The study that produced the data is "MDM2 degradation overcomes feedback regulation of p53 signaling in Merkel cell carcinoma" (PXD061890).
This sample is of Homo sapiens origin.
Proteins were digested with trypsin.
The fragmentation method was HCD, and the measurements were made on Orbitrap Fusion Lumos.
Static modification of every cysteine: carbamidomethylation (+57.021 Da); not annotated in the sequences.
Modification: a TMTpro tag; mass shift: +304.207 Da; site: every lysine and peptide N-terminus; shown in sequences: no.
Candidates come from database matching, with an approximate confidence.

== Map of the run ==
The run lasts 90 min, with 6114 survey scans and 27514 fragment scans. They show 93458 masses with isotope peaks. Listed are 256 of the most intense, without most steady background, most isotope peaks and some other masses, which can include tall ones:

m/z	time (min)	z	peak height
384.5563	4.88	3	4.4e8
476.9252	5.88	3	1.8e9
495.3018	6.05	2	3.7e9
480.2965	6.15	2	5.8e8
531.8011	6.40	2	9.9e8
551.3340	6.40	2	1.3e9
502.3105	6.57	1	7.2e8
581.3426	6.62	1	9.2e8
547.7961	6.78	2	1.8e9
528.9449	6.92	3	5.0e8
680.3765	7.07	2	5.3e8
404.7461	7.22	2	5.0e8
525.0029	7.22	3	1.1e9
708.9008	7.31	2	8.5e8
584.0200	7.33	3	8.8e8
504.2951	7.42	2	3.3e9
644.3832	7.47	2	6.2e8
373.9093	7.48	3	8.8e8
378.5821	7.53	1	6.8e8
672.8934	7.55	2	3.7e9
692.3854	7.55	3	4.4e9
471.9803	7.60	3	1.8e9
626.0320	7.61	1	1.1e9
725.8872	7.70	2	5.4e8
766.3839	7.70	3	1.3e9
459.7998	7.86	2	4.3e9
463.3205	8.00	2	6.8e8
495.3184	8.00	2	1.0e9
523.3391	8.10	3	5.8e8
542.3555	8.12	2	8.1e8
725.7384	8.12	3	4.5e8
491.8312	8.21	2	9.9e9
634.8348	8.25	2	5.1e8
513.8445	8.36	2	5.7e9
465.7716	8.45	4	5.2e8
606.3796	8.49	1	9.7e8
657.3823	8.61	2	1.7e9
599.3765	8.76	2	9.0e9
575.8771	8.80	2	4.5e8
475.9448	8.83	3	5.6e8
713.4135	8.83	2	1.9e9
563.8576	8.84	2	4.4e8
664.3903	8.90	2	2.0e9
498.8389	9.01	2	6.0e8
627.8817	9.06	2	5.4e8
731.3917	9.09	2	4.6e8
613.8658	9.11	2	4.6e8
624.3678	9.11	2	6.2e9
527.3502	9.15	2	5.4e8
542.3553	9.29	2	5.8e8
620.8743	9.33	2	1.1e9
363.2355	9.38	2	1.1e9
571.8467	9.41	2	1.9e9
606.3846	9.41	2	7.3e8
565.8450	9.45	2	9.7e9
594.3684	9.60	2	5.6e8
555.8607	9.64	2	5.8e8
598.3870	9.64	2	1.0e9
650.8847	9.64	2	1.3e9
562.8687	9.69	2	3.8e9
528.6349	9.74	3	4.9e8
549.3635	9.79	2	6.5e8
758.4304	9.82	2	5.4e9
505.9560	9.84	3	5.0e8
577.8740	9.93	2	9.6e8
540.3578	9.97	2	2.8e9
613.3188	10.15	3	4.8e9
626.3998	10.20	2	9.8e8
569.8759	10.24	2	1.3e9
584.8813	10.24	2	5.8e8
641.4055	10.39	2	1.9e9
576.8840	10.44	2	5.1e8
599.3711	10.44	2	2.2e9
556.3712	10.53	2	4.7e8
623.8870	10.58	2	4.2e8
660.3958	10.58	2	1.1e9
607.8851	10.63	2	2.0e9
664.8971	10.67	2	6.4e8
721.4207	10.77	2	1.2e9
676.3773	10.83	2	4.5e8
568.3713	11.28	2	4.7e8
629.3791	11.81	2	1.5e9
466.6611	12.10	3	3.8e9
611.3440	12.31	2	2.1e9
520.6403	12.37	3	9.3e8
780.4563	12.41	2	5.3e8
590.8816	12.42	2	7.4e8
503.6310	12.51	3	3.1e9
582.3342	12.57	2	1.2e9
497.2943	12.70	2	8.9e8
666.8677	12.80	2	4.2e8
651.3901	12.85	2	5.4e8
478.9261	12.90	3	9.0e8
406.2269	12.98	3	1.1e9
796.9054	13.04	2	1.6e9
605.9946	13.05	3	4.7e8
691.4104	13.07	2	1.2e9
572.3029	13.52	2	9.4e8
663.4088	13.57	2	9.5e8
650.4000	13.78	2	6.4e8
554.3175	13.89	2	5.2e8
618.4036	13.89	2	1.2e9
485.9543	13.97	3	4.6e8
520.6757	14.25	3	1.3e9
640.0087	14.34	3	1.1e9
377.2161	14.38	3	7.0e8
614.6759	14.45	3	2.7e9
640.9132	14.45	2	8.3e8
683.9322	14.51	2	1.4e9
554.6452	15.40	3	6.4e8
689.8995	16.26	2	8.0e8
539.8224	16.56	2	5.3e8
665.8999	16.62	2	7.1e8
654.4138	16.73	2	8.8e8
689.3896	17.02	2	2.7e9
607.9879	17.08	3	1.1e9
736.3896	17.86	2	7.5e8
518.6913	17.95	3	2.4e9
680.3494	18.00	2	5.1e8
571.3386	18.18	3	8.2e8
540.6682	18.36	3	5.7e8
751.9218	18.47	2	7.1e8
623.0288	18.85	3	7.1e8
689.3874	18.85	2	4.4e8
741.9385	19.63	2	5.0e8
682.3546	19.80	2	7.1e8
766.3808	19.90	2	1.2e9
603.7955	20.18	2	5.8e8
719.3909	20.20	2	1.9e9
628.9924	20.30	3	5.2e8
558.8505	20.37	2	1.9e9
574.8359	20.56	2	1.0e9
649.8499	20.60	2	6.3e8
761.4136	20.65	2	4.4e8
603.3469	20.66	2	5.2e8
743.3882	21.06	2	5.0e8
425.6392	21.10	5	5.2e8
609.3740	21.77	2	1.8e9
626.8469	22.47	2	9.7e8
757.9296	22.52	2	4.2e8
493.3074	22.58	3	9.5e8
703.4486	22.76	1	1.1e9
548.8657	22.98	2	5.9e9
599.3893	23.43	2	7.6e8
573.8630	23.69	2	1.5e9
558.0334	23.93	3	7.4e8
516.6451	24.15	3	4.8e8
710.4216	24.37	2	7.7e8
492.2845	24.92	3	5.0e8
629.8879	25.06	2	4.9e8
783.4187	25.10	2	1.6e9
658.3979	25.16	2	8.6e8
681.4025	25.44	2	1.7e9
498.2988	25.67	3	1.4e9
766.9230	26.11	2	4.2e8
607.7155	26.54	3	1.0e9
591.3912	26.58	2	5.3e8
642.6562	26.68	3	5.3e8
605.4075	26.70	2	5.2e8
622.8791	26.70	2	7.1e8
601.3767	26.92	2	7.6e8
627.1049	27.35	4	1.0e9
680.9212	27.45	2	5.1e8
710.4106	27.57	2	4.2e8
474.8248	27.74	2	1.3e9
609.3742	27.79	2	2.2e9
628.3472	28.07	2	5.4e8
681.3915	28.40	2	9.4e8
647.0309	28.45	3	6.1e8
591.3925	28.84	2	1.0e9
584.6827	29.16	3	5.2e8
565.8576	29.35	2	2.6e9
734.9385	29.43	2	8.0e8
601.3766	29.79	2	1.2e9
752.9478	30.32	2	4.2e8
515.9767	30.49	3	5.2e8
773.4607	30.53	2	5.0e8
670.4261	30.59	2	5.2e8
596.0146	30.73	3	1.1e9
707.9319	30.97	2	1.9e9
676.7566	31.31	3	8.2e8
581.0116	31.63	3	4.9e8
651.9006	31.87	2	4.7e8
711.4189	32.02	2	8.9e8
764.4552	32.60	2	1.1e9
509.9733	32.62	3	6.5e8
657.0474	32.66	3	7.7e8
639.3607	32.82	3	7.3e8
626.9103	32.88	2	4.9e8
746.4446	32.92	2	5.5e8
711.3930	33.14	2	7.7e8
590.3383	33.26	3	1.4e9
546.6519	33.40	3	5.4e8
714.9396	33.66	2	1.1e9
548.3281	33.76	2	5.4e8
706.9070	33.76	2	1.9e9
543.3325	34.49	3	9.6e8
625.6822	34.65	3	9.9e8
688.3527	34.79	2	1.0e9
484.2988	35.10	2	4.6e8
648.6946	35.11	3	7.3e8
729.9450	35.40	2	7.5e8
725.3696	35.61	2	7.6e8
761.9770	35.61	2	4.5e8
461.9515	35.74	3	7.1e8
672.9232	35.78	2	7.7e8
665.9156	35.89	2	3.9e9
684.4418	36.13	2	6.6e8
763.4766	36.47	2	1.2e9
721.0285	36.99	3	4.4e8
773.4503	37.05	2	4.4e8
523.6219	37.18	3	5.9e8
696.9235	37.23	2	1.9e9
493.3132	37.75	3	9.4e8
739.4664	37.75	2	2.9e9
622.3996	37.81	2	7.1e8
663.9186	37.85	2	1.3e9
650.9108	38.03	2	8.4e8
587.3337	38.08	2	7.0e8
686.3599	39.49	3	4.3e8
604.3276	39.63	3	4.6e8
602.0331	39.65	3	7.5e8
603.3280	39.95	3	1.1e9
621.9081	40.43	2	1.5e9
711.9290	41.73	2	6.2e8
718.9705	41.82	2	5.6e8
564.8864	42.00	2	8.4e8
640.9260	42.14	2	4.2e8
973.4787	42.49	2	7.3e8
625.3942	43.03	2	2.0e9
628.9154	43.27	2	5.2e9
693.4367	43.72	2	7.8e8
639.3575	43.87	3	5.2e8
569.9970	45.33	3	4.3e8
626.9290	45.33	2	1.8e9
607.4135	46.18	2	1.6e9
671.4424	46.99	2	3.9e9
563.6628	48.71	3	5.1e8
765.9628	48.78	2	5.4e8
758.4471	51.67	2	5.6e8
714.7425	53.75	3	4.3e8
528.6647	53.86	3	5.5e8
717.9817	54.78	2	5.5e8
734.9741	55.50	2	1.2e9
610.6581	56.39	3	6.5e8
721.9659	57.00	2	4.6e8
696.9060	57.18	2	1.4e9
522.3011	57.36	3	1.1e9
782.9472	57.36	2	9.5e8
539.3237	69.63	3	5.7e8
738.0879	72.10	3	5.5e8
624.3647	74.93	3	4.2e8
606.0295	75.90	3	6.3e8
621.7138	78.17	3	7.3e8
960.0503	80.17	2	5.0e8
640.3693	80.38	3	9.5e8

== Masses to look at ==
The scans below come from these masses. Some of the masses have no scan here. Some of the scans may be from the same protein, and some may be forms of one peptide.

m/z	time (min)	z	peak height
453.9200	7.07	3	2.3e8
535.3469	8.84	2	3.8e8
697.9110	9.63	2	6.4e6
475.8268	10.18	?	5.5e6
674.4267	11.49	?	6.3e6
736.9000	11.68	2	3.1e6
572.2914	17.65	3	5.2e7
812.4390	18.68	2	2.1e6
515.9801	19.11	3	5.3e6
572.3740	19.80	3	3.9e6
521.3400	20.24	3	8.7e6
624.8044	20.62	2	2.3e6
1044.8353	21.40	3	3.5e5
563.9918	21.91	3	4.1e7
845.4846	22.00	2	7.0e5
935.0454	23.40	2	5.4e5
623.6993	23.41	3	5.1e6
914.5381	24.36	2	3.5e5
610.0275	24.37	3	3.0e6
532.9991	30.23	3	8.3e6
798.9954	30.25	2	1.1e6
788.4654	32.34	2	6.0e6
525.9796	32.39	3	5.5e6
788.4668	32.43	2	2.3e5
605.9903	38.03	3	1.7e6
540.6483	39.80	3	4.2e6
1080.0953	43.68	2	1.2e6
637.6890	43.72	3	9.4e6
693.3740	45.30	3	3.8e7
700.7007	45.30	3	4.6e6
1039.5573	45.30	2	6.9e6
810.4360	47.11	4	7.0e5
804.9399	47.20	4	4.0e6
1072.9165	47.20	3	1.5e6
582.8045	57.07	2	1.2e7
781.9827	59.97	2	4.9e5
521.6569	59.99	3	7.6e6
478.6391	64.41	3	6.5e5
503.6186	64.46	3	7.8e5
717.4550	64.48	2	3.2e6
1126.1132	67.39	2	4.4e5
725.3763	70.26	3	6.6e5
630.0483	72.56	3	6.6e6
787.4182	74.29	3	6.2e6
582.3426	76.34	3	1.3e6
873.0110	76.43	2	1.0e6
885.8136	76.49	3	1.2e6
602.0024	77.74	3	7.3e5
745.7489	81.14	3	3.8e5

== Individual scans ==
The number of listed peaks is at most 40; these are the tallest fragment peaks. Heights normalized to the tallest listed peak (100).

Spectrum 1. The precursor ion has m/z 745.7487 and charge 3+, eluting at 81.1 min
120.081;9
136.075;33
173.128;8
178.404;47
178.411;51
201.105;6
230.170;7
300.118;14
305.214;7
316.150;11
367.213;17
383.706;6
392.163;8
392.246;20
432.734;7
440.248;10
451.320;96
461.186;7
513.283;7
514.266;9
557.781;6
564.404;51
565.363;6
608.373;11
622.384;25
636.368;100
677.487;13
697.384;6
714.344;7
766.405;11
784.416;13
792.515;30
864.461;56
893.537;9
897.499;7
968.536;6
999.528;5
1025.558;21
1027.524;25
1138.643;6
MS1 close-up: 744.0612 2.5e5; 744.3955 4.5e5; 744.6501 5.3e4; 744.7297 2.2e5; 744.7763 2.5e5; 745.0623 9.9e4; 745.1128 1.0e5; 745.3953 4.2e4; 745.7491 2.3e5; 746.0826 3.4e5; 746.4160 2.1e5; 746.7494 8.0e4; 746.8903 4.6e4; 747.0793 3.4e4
Fragment annotation:
451.320  y1
564.404  y2
677.487  y3
792.515  y4
392.246  b1
636.368  b3
864.461  b5
1027.524  b6
608.373  a3
999.528  a6
316.150  internal TVD
392.163  internal PMY
120.081  imm. F
136.075  imm. Y
305.214  tag ion
Best candidate: SPFPMYSETVDLIK (near certain)

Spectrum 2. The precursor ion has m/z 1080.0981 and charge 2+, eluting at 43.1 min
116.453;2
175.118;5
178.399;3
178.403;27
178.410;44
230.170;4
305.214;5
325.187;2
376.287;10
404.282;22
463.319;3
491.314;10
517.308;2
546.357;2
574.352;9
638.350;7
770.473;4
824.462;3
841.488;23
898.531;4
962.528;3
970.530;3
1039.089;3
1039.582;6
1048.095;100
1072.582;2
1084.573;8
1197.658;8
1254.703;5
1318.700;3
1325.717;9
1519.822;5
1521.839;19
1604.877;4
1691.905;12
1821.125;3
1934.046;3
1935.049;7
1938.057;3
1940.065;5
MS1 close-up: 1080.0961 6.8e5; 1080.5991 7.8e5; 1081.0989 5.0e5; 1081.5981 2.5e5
Fragment annotation:
175.118  y1
517.308  y4
841.488  y7
970.530  y8
1084.573  y9
1197.658  y10
1325.717  y11
1521.839  y13
404.282  b1
491.314  b2
638.350  b3
962.528  b6
1318.700  b9
824.462  y7-NH3
1604.877  y14-CH4SO
1691.905  y15-CH4SO
574.352  b3-CH4SO
770.473  b5-CH4SO
898.531  b6-CH4SO
1254.703  b9-CH4SO
376.287  a1
463.319  a2
1048.095  p-CH4SO^2
325.187  internal PVQ
305.214  tag ion
Best candidate: VSM(ox)PVQLNEPLNTLQR (near certain)

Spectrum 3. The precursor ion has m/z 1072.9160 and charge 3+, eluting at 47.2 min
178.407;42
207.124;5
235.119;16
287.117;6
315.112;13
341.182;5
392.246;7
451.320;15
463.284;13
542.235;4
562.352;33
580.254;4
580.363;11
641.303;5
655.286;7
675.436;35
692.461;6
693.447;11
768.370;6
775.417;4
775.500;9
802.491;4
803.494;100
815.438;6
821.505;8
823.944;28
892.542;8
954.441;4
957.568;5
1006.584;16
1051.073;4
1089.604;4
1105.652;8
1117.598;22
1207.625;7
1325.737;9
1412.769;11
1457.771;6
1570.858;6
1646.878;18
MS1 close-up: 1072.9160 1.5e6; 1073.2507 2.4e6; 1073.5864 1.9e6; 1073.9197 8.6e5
Fragment annotation:
451.320  y1
580.363  y2
693.447  y3
821.505  y4
892.542  y5
1006.584  y6
1105.652  y7
1325.737  y9
1412.769  y10
775.417  y11^2
1646.878  y12
823.944  y12^2
1207.625  y20^2
392.246  b1
463.284  b2
562.352  b3
675.436  b4
803.494  b5
957.568  b7
1117.598  b8
1457.771  b12
1570.858  b13
815.438  y12-NH3^2
775.500  a5
1089.604  a8
207.124  internal PH-CO
235.119  internal PH
315.112  internal PGC
341.182  internal PSVG
542.235  internal PHSGY
641.303  internal PHSGYV
Best candidate: SAVLQPGCPSVGIPHSGYVNAQLEK (near certain)

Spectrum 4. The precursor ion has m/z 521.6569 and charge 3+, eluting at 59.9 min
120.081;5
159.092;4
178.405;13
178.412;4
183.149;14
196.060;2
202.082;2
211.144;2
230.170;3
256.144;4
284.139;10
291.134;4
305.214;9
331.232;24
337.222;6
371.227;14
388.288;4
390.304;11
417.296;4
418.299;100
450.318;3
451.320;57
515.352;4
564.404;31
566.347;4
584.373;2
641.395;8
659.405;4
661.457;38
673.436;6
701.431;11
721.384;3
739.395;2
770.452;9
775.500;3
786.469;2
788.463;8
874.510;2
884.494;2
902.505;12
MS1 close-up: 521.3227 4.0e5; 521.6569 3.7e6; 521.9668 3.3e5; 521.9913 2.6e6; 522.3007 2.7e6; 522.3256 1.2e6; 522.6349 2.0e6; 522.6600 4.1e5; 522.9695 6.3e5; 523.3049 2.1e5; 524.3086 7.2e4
Fragment annotation:
451.320  y1
564.404  y2
661.457  y3
331.232  y3^2
775.500  y4
418.299  b1
515.352  b2
701.431  b3
788.463  b4
902.505  b5
770.452  b4-H2O
884.494  b5-H2O
390.304  a1
673.436  a3
874.510  a5
183.149  internal PL-CO
202.082  internal SN
211.144  internal PL
256.144  internal PW-CO
284.139  internal PW
159.092  imm. W
305.214  tag ion
Best candidate: LPWSNPLK (near certain)

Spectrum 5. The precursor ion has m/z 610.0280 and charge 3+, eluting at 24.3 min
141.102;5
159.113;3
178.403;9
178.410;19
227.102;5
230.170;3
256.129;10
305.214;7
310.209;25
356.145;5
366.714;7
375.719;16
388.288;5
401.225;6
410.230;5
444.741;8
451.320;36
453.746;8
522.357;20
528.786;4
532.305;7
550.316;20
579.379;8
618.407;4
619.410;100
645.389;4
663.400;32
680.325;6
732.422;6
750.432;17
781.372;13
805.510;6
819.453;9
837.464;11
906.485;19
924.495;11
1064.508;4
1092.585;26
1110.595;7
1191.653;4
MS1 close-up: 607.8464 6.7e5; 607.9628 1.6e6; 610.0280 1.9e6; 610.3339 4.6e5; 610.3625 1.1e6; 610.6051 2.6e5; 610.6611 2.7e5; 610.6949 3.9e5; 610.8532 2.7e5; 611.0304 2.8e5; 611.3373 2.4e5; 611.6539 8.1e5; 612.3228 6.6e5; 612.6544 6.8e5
Fragment annotation:
451.320  y1
522.357  y2
619.410  y3
310.209  y3^2
805.510  y5
550.316  b3
663.400  b4
750.432  b5
837.464  b6
924.495  b7
1110.595  b9
532.305  b3-H2O
645.389  b4-H2O
732.422  b5-H2O
819.453  b6-H2O
906.485  b7-H2O
1092.585  b9-H2O
1191.653  b10-H2O
305.214  tag ion
Best candidate: TGSISSSVSVPAK (near certain)

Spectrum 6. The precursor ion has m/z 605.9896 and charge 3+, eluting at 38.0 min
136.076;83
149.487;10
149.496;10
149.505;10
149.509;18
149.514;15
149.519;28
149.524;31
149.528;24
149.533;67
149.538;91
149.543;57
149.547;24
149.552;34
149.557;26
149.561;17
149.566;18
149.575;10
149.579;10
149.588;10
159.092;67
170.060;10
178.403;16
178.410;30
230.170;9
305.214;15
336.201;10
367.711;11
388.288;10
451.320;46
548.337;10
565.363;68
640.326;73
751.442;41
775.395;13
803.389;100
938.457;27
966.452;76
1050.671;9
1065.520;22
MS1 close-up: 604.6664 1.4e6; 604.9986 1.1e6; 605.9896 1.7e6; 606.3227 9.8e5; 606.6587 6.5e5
Fragment annotation:
451.320  y1
565.363  y2
751.442  y3
640.326  b3
803.389  b4
966.452  b5
1065.520  b6
548.337  y2-NH3
367.711  y3-NH3^2
775.395  a4
938.457  a5
136.076  imm. Y
159.092  imm. W
305.214  tag ion
Best candidate: YGDYYVWNK (near certain)

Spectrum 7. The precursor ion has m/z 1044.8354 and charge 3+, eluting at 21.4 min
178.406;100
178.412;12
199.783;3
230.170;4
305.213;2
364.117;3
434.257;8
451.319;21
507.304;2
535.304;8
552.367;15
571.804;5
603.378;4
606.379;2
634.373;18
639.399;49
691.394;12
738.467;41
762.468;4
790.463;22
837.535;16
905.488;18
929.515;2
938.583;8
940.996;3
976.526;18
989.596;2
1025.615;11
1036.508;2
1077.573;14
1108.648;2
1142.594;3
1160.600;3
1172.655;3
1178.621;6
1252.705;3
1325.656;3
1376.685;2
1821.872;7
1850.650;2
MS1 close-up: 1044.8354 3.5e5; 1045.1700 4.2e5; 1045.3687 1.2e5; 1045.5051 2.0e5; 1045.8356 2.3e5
Fragment annotation:
451.319  y1
552.367  y2
639.399  y3
738.467  y4
837.535  y5
938.583  y6
1025.615  y7
1172.655  y8
434.257  b1
535.304  b2
634.373  b3
691.394  b4
790.463  b5
905.488  b6
976.526  b7
1077.573  b8
1178.621  b9
1325.656  b10
1108.648  y8-CH4SO
1252.705  y10-CH4SO
1160.600  b9-H2O
1376.685  b11-CH4SO
507.304  a2
606.379  a3
762.468  a5
364.117  internal TM(ox)D
305.213  tag ion
Best candidate: ETVGVDATTM(ox)DTDCGSM(ox)STVVSTK (near certain)

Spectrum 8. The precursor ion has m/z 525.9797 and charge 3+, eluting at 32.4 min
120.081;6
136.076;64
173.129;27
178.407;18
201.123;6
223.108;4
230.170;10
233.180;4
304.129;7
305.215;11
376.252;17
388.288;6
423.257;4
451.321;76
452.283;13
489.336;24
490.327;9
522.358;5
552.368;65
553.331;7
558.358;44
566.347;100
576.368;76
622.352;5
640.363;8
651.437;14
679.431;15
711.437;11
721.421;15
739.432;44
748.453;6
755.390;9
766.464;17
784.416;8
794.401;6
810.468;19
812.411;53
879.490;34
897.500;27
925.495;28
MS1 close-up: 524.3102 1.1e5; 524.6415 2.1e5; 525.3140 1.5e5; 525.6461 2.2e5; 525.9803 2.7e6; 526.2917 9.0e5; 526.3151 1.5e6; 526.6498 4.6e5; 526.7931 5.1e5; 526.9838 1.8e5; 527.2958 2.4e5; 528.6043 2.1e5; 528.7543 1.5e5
Fragment annotation:
451.321  y1
566.347  y2
679.431  y3
766.464  y4
376.252  b1
489.336  b2
576.368  b3
739.432  b4
810.468  b5
897.500  b6
748.453  y4-H2O
558.358  b3-H2O
721.421  b4-H2O
879.490  b6-H2O
711.437  a4
173.129  internal LS-CO
201.123  internal LS
136.076  imm. Y
305.215  tag ion
Best candidate: ALSYASLDK (near certain)

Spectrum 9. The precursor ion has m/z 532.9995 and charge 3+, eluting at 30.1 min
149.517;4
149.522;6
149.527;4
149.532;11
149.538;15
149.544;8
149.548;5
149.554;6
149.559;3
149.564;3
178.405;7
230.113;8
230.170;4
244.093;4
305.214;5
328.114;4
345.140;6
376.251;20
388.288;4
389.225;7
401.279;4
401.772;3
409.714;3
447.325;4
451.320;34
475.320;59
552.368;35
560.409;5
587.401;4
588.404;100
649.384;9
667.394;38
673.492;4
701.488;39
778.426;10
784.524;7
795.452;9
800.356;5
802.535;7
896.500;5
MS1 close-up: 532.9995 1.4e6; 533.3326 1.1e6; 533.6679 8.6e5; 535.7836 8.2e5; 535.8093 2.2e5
Fragment annotation:
451.320  y1
552.368  y2
667.394  y3
795.452  y4
896.500  y5
376.251  b1
475.320  b2
588.404  b3
701.488  b4
802.535  b5
649.384  y3-H2O
778.426  y4-NH3
389.225  y4-H2O^2
784.524  b5-H2O
447.325  a2
560.409  a3
673.492  a4
230.113  internal TQ
244.093  internal QD
345.140  internal TQD
305.214  tag ion
Best candidate: AVLLTQDTK (near certain)

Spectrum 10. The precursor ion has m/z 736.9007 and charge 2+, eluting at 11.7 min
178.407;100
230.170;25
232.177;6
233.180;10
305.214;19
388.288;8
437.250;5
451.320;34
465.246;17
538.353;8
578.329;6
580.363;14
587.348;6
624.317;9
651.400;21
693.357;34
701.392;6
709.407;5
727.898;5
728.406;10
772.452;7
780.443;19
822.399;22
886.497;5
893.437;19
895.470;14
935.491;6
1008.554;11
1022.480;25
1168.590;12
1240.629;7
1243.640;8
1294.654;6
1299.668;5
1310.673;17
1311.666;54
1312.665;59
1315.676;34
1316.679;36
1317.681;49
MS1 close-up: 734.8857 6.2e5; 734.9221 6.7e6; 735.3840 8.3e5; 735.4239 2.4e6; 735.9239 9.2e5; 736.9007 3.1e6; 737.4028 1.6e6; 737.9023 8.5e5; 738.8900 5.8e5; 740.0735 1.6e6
Fragment annotation:
451.320  y1
580.363  y2
651.400  y3
780.443  y4
895.470  y5
1008.554  y6
465.246  b1
578.329  b2
693.357  b3
822.399  b4
893.437  b5
1022.480  b6
437.250  a1
727.898  p-H2O^2
305.214  tag ion
Best candidate: CLDEAEK (near certain)

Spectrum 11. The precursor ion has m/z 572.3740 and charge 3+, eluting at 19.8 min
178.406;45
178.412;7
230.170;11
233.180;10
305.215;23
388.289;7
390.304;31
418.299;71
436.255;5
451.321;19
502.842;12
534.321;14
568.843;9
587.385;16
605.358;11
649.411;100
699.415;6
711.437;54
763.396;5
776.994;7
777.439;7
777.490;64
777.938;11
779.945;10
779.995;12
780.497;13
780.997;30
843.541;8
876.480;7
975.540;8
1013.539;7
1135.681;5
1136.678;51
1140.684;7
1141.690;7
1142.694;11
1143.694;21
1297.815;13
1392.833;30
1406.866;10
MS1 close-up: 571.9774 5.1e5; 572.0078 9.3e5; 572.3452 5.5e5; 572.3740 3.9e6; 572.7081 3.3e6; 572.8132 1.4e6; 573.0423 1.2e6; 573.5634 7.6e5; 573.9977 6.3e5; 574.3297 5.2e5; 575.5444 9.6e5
Fragment annotation:
451.321  y1
711.437  y3
1297.815  y6
649.411  y6^2
418.299  b1
502.842  b4^2
390.304  a1
587.385  internal PGK
305.215  tag ion
Best candidate: IPGKPYK (long shot)

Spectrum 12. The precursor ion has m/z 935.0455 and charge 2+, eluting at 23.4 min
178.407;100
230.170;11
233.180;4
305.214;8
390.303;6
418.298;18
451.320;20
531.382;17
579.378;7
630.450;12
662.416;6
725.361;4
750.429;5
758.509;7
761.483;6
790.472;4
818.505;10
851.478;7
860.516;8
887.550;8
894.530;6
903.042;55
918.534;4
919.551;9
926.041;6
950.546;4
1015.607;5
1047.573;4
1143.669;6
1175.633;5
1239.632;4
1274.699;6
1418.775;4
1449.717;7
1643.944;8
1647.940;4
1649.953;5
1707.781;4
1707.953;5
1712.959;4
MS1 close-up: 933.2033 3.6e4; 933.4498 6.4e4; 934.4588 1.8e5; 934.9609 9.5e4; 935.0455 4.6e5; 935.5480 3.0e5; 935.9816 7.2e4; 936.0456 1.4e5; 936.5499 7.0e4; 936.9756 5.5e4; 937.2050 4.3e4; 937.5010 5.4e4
Fragment annotation:
451.320  y1
579.378  y2
1239.632  y7
418.298  b1
531.382  b2
630.450  b3
758.509  b4
887.550  b5
1015.607  b6
1143.669  b7
1418.775  b9
662.416  y3-CH4SO
790.472  y4-CH4SO
918.534  y5-CH4SO
1047.573  y6-CH4SO
1175.633  y7-CH4SO
1274.699  y8-CH4SO
390.303  a1
903.042  p-CH4SO^2
926.041  p-H2O^2
305.214  tag ion
Best candidate: LLVQEQQM(ox)QK (near certain)

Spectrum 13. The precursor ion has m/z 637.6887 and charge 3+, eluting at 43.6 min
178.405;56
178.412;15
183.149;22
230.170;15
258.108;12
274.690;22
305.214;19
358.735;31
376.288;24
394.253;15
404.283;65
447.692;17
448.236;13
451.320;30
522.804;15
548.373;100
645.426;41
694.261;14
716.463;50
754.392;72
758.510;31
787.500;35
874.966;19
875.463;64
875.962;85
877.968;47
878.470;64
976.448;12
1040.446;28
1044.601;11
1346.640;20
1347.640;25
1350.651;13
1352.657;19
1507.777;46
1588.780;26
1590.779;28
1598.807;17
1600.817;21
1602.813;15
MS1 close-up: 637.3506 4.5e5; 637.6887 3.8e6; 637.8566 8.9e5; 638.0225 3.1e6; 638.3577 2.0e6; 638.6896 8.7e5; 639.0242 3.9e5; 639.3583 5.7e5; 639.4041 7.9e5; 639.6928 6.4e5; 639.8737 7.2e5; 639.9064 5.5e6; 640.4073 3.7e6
Fragment annotation: no assignments
Best candidate: no peptide assigned

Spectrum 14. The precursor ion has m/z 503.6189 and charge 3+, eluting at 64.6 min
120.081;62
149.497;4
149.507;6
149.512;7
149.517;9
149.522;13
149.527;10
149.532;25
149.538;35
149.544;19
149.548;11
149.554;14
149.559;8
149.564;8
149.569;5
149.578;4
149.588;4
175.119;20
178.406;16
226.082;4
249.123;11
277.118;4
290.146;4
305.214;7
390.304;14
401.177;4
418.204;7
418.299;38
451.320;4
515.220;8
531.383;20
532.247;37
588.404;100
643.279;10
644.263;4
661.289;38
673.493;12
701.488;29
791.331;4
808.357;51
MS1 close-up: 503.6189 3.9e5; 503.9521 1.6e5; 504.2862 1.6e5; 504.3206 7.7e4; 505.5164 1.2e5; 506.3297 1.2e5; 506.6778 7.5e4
Fragment annotation:
175.119  y1
290.146  y2
418.204  y3
532.247  y4
661.289  y5
808.357  y6
418.299  b1
531.383  b2
588.404  b3
701.488  b4
401.177  y3-NH3
515.220  y4-NH3
643.279  y5-H2O
644.263  y5-NH3
791.331  y6-NH3
390.304  a1
673.493  a4
249.123  internal FE-CO
277.118  internal FE
120.081  imm. F
305.214  tag ion
Best candidate: LLGIFENQDR (near certain)

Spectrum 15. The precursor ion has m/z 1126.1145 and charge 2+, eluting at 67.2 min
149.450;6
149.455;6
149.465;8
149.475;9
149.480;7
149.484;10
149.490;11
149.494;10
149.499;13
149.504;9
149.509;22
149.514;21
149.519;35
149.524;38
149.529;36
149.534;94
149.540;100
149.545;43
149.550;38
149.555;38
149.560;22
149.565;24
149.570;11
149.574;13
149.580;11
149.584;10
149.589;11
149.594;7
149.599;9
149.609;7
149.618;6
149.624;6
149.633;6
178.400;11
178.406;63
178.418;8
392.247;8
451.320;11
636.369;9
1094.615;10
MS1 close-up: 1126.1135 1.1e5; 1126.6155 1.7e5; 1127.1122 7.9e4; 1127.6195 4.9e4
Relative to scan 1, the neutral mass is about 15.99 Da heavier. The peaks in common include scan 1's b1, b3 and y1.
Fragment annotation:
451.320  y1
392.247  b1
636.369  b3
Best candidate: SPFPM(ox)YSETVDLIK (toss-up)

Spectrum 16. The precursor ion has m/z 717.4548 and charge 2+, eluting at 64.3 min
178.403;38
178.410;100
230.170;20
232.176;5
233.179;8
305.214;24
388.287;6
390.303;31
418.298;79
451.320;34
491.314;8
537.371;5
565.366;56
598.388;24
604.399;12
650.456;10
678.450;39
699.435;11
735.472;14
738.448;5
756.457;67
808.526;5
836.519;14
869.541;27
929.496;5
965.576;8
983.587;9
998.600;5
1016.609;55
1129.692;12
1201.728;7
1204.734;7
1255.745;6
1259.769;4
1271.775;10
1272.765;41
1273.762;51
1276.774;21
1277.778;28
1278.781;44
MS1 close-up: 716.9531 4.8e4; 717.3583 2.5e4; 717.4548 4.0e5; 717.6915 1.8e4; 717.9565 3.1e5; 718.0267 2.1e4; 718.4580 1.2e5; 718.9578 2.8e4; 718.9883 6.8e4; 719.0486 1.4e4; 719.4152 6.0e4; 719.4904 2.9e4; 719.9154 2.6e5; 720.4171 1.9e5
Fragment annotation:
451.320  y1
598.388  y2
699.435  y3
756.457  y4
869.541  y5
1016.609  y6
418.298  b1
565.366  b2
678.450  b3
735.472  b4
836.519  b5
983.587  b6
738.448  y4-H2O
998.600  y6-H2O
965.576  b6-H2O
390.303  a1
537.371  a2
650.456  a3
808.526  a5
305.214  tag ion
Best candidate: IFIGTFK (near certain)

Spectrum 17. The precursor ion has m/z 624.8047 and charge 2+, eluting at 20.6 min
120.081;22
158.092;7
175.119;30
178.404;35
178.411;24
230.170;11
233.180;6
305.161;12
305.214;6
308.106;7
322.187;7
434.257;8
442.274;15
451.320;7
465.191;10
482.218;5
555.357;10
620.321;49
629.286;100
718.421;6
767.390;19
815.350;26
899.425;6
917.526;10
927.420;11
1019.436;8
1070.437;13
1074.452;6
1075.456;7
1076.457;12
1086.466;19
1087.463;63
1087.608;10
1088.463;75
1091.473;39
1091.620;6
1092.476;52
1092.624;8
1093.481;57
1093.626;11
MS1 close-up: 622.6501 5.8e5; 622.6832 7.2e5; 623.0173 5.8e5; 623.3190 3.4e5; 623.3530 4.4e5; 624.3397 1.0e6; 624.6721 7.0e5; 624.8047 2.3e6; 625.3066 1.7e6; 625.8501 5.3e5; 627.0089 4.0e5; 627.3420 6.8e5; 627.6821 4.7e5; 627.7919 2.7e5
Fragment annotation:
175.119  y1
322.187  y2
482.218  y3
629.286  y4
815.350  y6
434.257  b1
620.321  b3
767.390  b4
927.420  b5
158.092  y1-NH3
305.161  y2-NH3
465.191  y3-NH3
899.425  a5
120.081  imm. F
305.214  tag ion
Best candidate: EADFCFR (near certain)

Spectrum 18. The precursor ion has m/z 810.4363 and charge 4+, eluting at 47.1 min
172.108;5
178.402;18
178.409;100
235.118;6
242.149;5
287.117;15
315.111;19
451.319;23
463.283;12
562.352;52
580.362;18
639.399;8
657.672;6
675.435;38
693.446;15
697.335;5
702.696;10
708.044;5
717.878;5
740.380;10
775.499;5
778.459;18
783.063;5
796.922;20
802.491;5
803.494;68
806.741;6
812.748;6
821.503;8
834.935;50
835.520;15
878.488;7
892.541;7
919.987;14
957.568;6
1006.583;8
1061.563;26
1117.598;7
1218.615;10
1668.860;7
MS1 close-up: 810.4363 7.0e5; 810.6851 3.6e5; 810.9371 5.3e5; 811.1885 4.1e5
Fragment annotation: no assignments
Best candidate: unassigned

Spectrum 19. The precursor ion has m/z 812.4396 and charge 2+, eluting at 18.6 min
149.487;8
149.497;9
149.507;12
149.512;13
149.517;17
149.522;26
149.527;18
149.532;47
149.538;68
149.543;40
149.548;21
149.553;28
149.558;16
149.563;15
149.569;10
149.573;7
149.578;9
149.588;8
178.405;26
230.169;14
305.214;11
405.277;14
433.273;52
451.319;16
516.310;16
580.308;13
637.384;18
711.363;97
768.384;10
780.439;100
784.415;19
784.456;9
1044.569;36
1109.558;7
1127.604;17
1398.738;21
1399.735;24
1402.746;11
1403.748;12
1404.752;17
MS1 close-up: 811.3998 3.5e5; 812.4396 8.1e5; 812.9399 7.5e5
Fragment annotation:
451.319  y1
637.384  y3
784.456  y4
1044.569  y6
433.273  b1
580.308  b2
1127.604  y7-CH4SO
516.310  b2-CH4SO
1109.558  b7-CH4SO
405.277  a1
780.439  p-CH4SO^2
305.214  tag ion
Best candidate: QM(ox)PYFGEK (near certain)

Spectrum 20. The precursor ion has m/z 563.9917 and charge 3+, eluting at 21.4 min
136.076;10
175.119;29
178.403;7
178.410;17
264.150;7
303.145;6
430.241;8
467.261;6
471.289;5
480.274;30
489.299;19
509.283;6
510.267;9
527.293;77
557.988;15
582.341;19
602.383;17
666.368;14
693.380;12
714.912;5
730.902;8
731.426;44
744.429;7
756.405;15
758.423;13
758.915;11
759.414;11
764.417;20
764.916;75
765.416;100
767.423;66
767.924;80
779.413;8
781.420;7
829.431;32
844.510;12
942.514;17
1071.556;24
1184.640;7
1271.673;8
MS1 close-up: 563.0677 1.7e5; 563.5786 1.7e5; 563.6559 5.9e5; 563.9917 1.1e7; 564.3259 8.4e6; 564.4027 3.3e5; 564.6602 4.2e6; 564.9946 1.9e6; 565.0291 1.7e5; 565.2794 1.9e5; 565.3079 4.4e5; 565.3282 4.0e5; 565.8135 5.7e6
Fragment annotation:
175.119  y1
430.241  y4
527.293  y5
264.150  y5^2
480.274  y8^2
489.299  b2
602.383  b3
731.426  b4
844.510  b5
582.341  b7^2
714.912  b10^2
758.423  b11^2
509.283  y5-H2O
510.267  y5-NH3
666.368  y6-NH3
829.431  y7-NH3
942.514  y8-NH3
1071.556  y9-NH3
1184.640  y10-NH3
1271.673  y11-NH3
471.289  b2-H2O
557.988  p-H2O^3
136.076  imm. Y
Best candidate: PSIEIYRPPASR (near certain)

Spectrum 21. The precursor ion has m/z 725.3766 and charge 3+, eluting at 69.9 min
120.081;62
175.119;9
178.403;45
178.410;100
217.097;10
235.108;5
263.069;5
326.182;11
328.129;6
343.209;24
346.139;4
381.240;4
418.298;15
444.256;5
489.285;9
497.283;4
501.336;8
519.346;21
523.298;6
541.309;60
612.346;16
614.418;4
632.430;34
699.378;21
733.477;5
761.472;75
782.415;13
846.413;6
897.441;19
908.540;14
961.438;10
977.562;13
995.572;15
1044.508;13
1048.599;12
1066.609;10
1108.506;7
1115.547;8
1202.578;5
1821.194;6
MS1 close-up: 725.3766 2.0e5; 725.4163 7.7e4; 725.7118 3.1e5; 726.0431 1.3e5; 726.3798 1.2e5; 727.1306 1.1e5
Fragment annotation:
175.119  y1
343.209  y3
444.256  y4
541.309  y5
612.346  y6
699.378  y7
846.413  y8
961.438  y9
1108.506  y10
418.298  b1
519.346  b2
632.430  b3
761.472  b4
908.540  b5
995.572  b6
1066.609  b7
326.182  y3-NH3
523.298  y5-H2O
782.415  y8-CH4SO
897.441  y9-CH4SO
1044.508  y10-CH4SO
1115.547  y11-CH4SO
1202.578  y12-CH4SO
501.336  b2-H2O
614.418  b3-H2O
977.562  b6-H2O
1048.599  b7-H2O
733.477  a4
217.097  internal FS-H2O
235.108  internal FS
263.069  internal DM(ox)
120.081  imm. F
Best candidate: LTLEFSAFDM(ox)SAPTPAR (near certain)

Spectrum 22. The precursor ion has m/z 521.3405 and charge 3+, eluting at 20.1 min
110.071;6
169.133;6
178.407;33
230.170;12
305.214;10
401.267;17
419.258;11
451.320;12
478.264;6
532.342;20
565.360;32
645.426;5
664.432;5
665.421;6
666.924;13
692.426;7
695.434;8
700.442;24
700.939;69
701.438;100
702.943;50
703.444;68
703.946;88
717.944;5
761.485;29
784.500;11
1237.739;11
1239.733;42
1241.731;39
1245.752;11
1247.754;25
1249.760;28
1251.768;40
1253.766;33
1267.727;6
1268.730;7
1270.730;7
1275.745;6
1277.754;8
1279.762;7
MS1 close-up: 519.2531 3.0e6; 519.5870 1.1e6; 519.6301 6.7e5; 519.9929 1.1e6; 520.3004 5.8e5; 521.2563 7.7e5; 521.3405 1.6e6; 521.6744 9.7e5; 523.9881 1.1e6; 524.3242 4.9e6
Fragment annotation:
451.320  y1
565.360  y3
664.432  y4
761.485  y5
419.258  b1
532.342  b2
645.426  b3
401.267  b4^2
784.500  b4-NH3
305.214  tag ion
Best candidate: NILRPVGGK (near certain)

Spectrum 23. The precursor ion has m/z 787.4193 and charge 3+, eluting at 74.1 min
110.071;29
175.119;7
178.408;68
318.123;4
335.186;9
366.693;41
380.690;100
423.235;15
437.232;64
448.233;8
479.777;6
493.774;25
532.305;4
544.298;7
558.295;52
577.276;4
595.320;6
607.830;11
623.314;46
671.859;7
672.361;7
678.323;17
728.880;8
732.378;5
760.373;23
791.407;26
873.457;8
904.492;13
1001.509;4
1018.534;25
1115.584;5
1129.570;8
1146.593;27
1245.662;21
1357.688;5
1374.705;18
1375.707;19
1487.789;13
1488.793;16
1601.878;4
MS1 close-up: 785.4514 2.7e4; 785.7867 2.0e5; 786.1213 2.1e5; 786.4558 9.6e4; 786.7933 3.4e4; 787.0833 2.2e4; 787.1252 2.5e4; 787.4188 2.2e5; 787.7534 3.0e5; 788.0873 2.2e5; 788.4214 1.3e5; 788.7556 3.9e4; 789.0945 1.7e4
Fragment annotation:
175.119  y1
448.233  y3
577.276  y4
678.323  y5
791.407  y6
904.492  y7
1018.534  y8
1146.593  y9
1245.662  y10
1374.705  y11
1487.789  y12
623.314  b3
760.373  b4
380.690  b4^2
873.457  b5
437.232  b5^2
493.774  b6^2
1115.584  b7
558.295  b7^2
607.830  b8^2
671.859  b9^2
728.880  b10^2
318.123  y2-NH3
1001.509  y8-NH3
1129.570  y9-NH3
1357.688  y11-NH3
595.320  a3
732.378  a4
110.071  imm. H
672.361  b9^2 M+1
1375.707  y11 M+1
1488.793  y12 M+1
Best candidate: TGCHLLEVQNIITELCR (near certain)

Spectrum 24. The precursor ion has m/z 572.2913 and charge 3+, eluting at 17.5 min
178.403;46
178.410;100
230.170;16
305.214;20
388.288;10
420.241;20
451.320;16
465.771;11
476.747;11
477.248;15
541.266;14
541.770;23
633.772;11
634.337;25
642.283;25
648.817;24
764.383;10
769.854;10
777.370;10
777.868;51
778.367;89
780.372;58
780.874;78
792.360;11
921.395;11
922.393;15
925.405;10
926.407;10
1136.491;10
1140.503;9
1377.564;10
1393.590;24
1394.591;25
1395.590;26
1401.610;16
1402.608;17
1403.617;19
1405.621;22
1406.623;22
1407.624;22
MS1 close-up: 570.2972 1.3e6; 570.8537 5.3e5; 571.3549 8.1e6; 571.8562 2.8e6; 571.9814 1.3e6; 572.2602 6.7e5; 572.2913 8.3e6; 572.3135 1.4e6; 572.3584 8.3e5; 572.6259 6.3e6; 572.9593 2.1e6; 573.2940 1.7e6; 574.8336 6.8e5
Fragment annotation: no assignments
Best candidate: unassigned

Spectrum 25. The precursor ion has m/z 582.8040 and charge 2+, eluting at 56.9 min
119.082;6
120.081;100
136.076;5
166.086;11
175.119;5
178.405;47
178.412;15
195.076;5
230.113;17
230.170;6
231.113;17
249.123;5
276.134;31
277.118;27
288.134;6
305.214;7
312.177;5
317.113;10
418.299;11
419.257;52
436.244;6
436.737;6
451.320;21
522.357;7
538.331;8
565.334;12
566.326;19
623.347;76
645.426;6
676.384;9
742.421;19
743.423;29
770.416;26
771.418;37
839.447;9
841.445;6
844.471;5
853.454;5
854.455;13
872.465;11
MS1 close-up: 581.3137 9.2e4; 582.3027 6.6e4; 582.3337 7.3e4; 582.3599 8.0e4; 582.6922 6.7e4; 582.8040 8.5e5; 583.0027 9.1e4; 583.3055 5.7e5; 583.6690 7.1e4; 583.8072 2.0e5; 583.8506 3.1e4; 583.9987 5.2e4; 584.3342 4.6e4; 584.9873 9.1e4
Fragment annotation:
166.086  y1
419.257  b1
566.326  b2
623.347  b3
770.416  b4
276.134  y2-H2O
277.118  y2-NH3
853.454  b5-H2O
538.331  a2
742.421  a4
230.113  internal TQ
231.113  internal FT-H2O
249.123  internal FT
120.081  imm. F
305.214  tag ion
Best candidate: NFGFTQF (near certain)

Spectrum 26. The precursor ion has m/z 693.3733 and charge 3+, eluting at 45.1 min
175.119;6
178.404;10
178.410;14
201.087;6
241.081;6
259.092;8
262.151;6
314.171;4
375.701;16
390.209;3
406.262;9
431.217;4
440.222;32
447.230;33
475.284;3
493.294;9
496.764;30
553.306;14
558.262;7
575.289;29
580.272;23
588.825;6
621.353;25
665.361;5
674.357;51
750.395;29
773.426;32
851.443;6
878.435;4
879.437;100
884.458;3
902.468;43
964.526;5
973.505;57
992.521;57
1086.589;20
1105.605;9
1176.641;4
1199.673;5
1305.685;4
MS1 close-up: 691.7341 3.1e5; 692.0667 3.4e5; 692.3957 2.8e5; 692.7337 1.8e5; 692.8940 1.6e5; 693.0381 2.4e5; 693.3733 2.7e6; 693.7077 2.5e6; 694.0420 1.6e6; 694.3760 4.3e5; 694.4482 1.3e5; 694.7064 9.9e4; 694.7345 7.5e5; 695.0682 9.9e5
Fragment annotation:
175.119  y1
262.151  y2
390.209  y3
447.230  y4
575.289  y5
674.357  y6
773.426  y7
902.468  y8
973.505  y9
1086.589  y10
1199.673  y11
406.262  b1
493.294  b2
621.353  b3
750.395  b4
879.437  b5
992.521  b6
1105.605  b7
1176.641  b8
1305.685  b9
558.262  y5-NH3
884.458  y8-H2O
475.284  b2-H2O
851.443  a5
964.526  a6
201.087  internal AE
241.081  internal EE-H2O
259.092  internal EE
314.171  internal LAE
Best candidate: TSQEELLAEVVQGQSR (near certain)

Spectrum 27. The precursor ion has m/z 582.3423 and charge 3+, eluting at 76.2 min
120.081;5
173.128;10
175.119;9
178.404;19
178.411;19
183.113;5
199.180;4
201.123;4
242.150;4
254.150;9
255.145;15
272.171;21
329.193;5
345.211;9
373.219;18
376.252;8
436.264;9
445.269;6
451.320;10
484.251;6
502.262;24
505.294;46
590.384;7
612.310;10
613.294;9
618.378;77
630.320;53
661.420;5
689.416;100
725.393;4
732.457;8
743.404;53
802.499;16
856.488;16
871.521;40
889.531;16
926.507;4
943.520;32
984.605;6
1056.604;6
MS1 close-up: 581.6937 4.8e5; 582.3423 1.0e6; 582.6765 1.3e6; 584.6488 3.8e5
Fragment annotation:
175.119  y1
272.171  y2
373.219  y3
502.262  y4
630.320  y5
743.404  y6
856.488  y7
943.520  y8
1056.604  y9
376.252  b1
505.294  b2
618.378  b3
689.416  b4
802.499  b5
889.531  b6
255.145  y2-NH3
484.251  y4-H2O
612.310  y5-H2O
613.294  y5-NH3
725.393  y6-H2O
871.521  b6-H2O
984.605  b7-H2O
590.384  a3
661.420  a4
173.128  internal LS-CO
183.113  internal LS-H2O
201.123  internal LS
242.150  internal LQ
Best candidate: AELALSLLQETPR (near certain)

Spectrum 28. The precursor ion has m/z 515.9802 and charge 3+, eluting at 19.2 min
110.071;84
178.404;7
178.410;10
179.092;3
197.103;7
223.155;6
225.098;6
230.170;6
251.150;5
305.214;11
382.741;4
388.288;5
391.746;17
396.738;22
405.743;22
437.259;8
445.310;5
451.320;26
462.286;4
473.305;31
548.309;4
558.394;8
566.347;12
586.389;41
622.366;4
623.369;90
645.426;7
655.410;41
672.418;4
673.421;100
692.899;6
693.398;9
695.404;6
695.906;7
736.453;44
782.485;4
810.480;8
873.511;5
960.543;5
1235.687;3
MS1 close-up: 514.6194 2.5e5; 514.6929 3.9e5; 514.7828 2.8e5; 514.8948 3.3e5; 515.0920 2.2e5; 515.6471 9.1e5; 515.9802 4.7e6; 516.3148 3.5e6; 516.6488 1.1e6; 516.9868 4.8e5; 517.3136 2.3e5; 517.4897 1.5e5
Fragment annotation:
451.320  y1
566.347  y2
623.369  y3
736.453  y4
873.511  y5
437.259  y5^2
960.543  y6
473.305  b2
586.389  b3
673.421  b4
810.480  b5
405.743  b5^2
462.286  b6^2
548.309  b8^2
655.410  b4-H2O
396.738  b5-H2O^2
445.310  a2
558.394  a3
645.426  a4
782.485  a5
197.103  internal SH-CO
223.155  internal HL-CO
225.098  internal SH
251.150  internal HL
110.071  imm. H
305.214  tag ion
Best candidate: PALSHLGDK (near certain)

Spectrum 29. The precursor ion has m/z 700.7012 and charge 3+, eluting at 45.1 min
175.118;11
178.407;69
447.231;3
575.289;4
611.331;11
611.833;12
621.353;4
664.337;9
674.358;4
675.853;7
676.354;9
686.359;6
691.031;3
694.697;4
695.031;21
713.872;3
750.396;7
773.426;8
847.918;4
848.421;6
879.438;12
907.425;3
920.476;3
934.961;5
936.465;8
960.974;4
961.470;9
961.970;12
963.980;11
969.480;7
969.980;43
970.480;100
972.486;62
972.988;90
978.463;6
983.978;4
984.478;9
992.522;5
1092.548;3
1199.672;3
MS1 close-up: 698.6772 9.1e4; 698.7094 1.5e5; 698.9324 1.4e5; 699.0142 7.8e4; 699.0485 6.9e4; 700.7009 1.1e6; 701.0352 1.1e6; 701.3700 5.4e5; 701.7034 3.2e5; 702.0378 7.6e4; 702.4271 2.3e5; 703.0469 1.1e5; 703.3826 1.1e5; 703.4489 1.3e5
Against scan 26, this peptide measures about 21.98 Da heavier. Shared peaks include scan 26's b4, b5, b6, y1, y4, y5, y6 and y7.
Fragment annotation:
175.118  y1
447.231  y4
575.289  y5
674.358  y6
773.426  y7
611.331  y11^2
675.853  y12^2
847.918  y15^2
621.353  b3
750.396  b4
879.438  b5
992.522  b6
907.425  y8-NH3
978.463  y9-NH3
694.697  p-H2O^3
695.031  p-NH3^3
611.833  y11^2 M+1
676.354  y12^2 M+1
848.421  y15^2 M+1
Best candidate: TSQEELLAEVVQGQSR and a sodium ion in place of a proton (+21.982 Da), position not fixed by the fragments (very likely)

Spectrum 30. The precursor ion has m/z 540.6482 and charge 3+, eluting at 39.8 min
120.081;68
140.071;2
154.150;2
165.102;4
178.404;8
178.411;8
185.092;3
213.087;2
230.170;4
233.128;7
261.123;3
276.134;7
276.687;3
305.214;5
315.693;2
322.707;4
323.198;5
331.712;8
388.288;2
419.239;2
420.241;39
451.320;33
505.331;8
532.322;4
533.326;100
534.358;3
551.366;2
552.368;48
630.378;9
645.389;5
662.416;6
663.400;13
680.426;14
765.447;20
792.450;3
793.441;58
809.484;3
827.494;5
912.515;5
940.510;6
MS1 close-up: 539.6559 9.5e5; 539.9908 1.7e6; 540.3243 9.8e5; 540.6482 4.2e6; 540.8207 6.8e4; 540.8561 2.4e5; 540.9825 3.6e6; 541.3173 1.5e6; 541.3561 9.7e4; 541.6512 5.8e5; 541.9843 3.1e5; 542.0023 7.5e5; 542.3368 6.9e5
Fragment annotation:
451.320  y1
552.368  y2
276.687  y2^2
680.426  y3
827.494  y4
420.241  b1
533.326  b2
630.378  b3
793.441  b4
940.510  b5
534.358  y2-H2O
662.416  y3-H2O
663.400  y3-NH3
331.712  y3-H2O^2
809.484  y4-H2O
505.331  a2
765.447  a4
912.515  a5
233.128  internal PY-CO
261.123  internal PY
276.134  internal FQ
120.081  imm. F
305.214  tag ion
Best candidate: DIPYFQTK (near certain)

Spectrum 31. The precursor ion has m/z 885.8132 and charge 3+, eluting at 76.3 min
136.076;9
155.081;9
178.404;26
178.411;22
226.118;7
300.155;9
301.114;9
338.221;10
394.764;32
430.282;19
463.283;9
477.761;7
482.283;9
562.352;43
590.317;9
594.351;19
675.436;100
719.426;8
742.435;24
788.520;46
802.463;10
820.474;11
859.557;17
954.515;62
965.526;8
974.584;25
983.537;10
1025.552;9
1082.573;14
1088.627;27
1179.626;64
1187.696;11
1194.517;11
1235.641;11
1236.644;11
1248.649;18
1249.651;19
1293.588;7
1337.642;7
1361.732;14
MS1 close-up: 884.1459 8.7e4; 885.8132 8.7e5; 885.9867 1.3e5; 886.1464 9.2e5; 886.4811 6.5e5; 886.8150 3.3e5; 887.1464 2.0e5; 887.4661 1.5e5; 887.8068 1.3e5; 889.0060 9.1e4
Fragment annotation: no assignments
Best candidate: none found

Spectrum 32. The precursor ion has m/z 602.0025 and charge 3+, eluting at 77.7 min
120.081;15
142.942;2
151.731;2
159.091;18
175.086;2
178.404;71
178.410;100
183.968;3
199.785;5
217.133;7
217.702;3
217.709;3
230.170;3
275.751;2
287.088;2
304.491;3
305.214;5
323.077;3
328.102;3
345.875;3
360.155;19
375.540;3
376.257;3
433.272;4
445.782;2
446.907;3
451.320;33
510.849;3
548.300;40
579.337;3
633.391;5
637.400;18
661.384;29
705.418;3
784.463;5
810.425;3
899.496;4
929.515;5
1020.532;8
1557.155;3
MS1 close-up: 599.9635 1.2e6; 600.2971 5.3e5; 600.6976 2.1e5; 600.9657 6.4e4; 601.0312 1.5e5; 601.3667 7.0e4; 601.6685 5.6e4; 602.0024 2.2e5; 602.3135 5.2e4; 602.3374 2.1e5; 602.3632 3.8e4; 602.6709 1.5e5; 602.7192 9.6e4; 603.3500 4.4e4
Fragment annotation:
451.320  y1
637.400  y2
784.463  y3
899.496  y4
433.272  b1
548.300  b2
661.384  b3
1020.532  b6
633.391  a3
360.155  internal PFD
120.081  imm. F
159.091  imm. W
305.214  tag ion
Best candidate: QDIPFDFWK (near certain)

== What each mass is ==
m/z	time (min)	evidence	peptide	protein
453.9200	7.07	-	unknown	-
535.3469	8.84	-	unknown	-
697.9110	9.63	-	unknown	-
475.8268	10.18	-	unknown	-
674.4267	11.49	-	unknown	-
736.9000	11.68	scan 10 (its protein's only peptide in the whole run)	CLDEAEK	SLX4 (rests on one peptide)
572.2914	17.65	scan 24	unknown	-
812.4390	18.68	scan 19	QM(ox)PYFGEK	MYO1E
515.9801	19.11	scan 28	PALSHLGDK	RICTOR
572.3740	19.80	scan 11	IPGKPYK (only a guess)	AFF4, if the peptide is right
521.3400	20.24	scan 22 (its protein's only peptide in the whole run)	NILRPVGGK	UBE3B (rests on one peptide)
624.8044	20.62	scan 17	EADFCFR	VPS18
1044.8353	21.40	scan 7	ETVGVDATTM(ox)DTDCGSM(ox)STVVSTK	RICTOR
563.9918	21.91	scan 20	PSIEIYRPPASR	ZC3H14
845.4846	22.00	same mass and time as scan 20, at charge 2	PSIEIYRPPASR	ZC3H14
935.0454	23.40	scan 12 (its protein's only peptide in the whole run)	LLVQEQQM(ox)QK	RASAL2 (rests on one peptide)
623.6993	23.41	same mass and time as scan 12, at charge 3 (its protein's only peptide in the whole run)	LLVQEQQM(ox)QK	RASAL2 (rests on one peptide)
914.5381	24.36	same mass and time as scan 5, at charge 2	TGSISSSVSVPAK	ZC3H14
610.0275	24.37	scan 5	TGSISSSVSVPAK	ZC3H14
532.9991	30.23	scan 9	AVLLTQDTK	THUMPD3
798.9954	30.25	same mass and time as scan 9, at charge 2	AVLLTQDTK	THUMPD3
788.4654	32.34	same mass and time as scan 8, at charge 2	ALSYASLDK	RICTOR
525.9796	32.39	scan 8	ALSYASLDK	RICTOR
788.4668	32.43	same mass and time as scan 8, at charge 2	ALSYASLDK	RICTOR
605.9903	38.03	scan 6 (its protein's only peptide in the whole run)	YGDYYVWNK	OSBPL6 (rests on one peptide)
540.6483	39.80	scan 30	DIPYFQTK	RICTOR
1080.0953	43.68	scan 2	VSM(ox)PVQLNEPLNTLQR	OSBPL7
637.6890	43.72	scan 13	unknown	-
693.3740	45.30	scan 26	TSQEELLAEVVQGQSR	ZC3H14
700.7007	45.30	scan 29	TSQEELLAEVVQGQSR + a sodium ion in place of a proton (+21.982 Da) (site open)	ZC3H14
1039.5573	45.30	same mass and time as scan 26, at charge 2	TSQEELLAEVVQGQSR	ZC3H14
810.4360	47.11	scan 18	unknown	-
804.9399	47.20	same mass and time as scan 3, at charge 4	SAVLQPGCPSVGIPHSGYVNAQLEK	VPS18
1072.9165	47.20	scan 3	SAVLQPGCPSVGIPHSGYVNAQLEK	VPS18
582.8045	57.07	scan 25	NFGFTQF	OSBPL7
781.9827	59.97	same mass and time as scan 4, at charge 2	LPWSNPLK	THUMPD3
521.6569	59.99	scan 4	LPWSNPLK	THUMPD3
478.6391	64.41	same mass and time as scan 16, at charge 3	IFIGTFK	SNRPB (or a close relative)
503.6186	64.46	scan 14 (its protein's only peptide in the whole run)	LLGIFENQDR	NUDT4 (rests on one peptide)
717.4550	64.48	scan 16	IFIGTFK	SNRPB (or a close relative)
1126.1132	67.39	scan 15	SPFPM(ox)YSETVDLIK (uncertain)	AFF4, if the peptide is right
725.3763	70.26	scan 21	LTLEFSAFDM(ox)SAPTPAR	ATG7
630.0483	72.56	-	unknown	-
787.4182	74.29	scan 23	TGCHLLEVQNIITELCR	RICTOR
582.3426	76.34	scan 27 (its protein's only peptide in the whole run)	AELALSLLQETPR	RNF31 (rests on one peptide)
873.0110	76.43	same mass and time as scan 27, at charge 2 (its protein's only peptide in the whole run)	AELALSLLQETPR	RNF31 (rests on one peptide)
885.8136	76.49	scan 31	unknown	-
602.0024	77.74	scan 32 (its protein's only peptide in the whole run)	QDIPFDFWK	ENTPD6 (rests on one peptide)
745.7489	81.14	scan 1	SPFPMYSETVDLIK	AFF4

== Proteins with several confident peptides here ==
- Scans 2 and 25: 2 peptides of Oxysterol-binding protein-related protein 7 (OSBPL7, Q9BZF2). These scans cover residues 494-509 and 733-739 of its 842 residues.
- Scans 3 and 17: 2 peptides of Vacuolar protein sorting-associated protein 18 homolog (VPS18, Q9P253). These scans cover residues 15-39 and 429-435 of its 973 residues.
- Scans 4 and 9: 2 peptides of tRNA (guanine(6)-N(2))-methyltransferase THUMP3 (THUMPD3, Q9BV44). These scans cover residues 124-131 and 441-449 of its 507 residues.
- Scans 5, 20, 26 and 29: 3 peptides of Zinc finger CCCH domain-containing protein 14 (ZC3H14, Q6PJT7). These scans cover residues 210-221, 325-337 and 389-404 of its 736 residues.
- Scans 7, 8, 23, 28 and 30: 5 peptides of Rapamycin-insensitive companion of mTOR (RICTOR, Q6R327). These scans cover residues 792-800, 891-907, 1239-1262, 1383-1391 and 1441-1448 of its 1708 residues.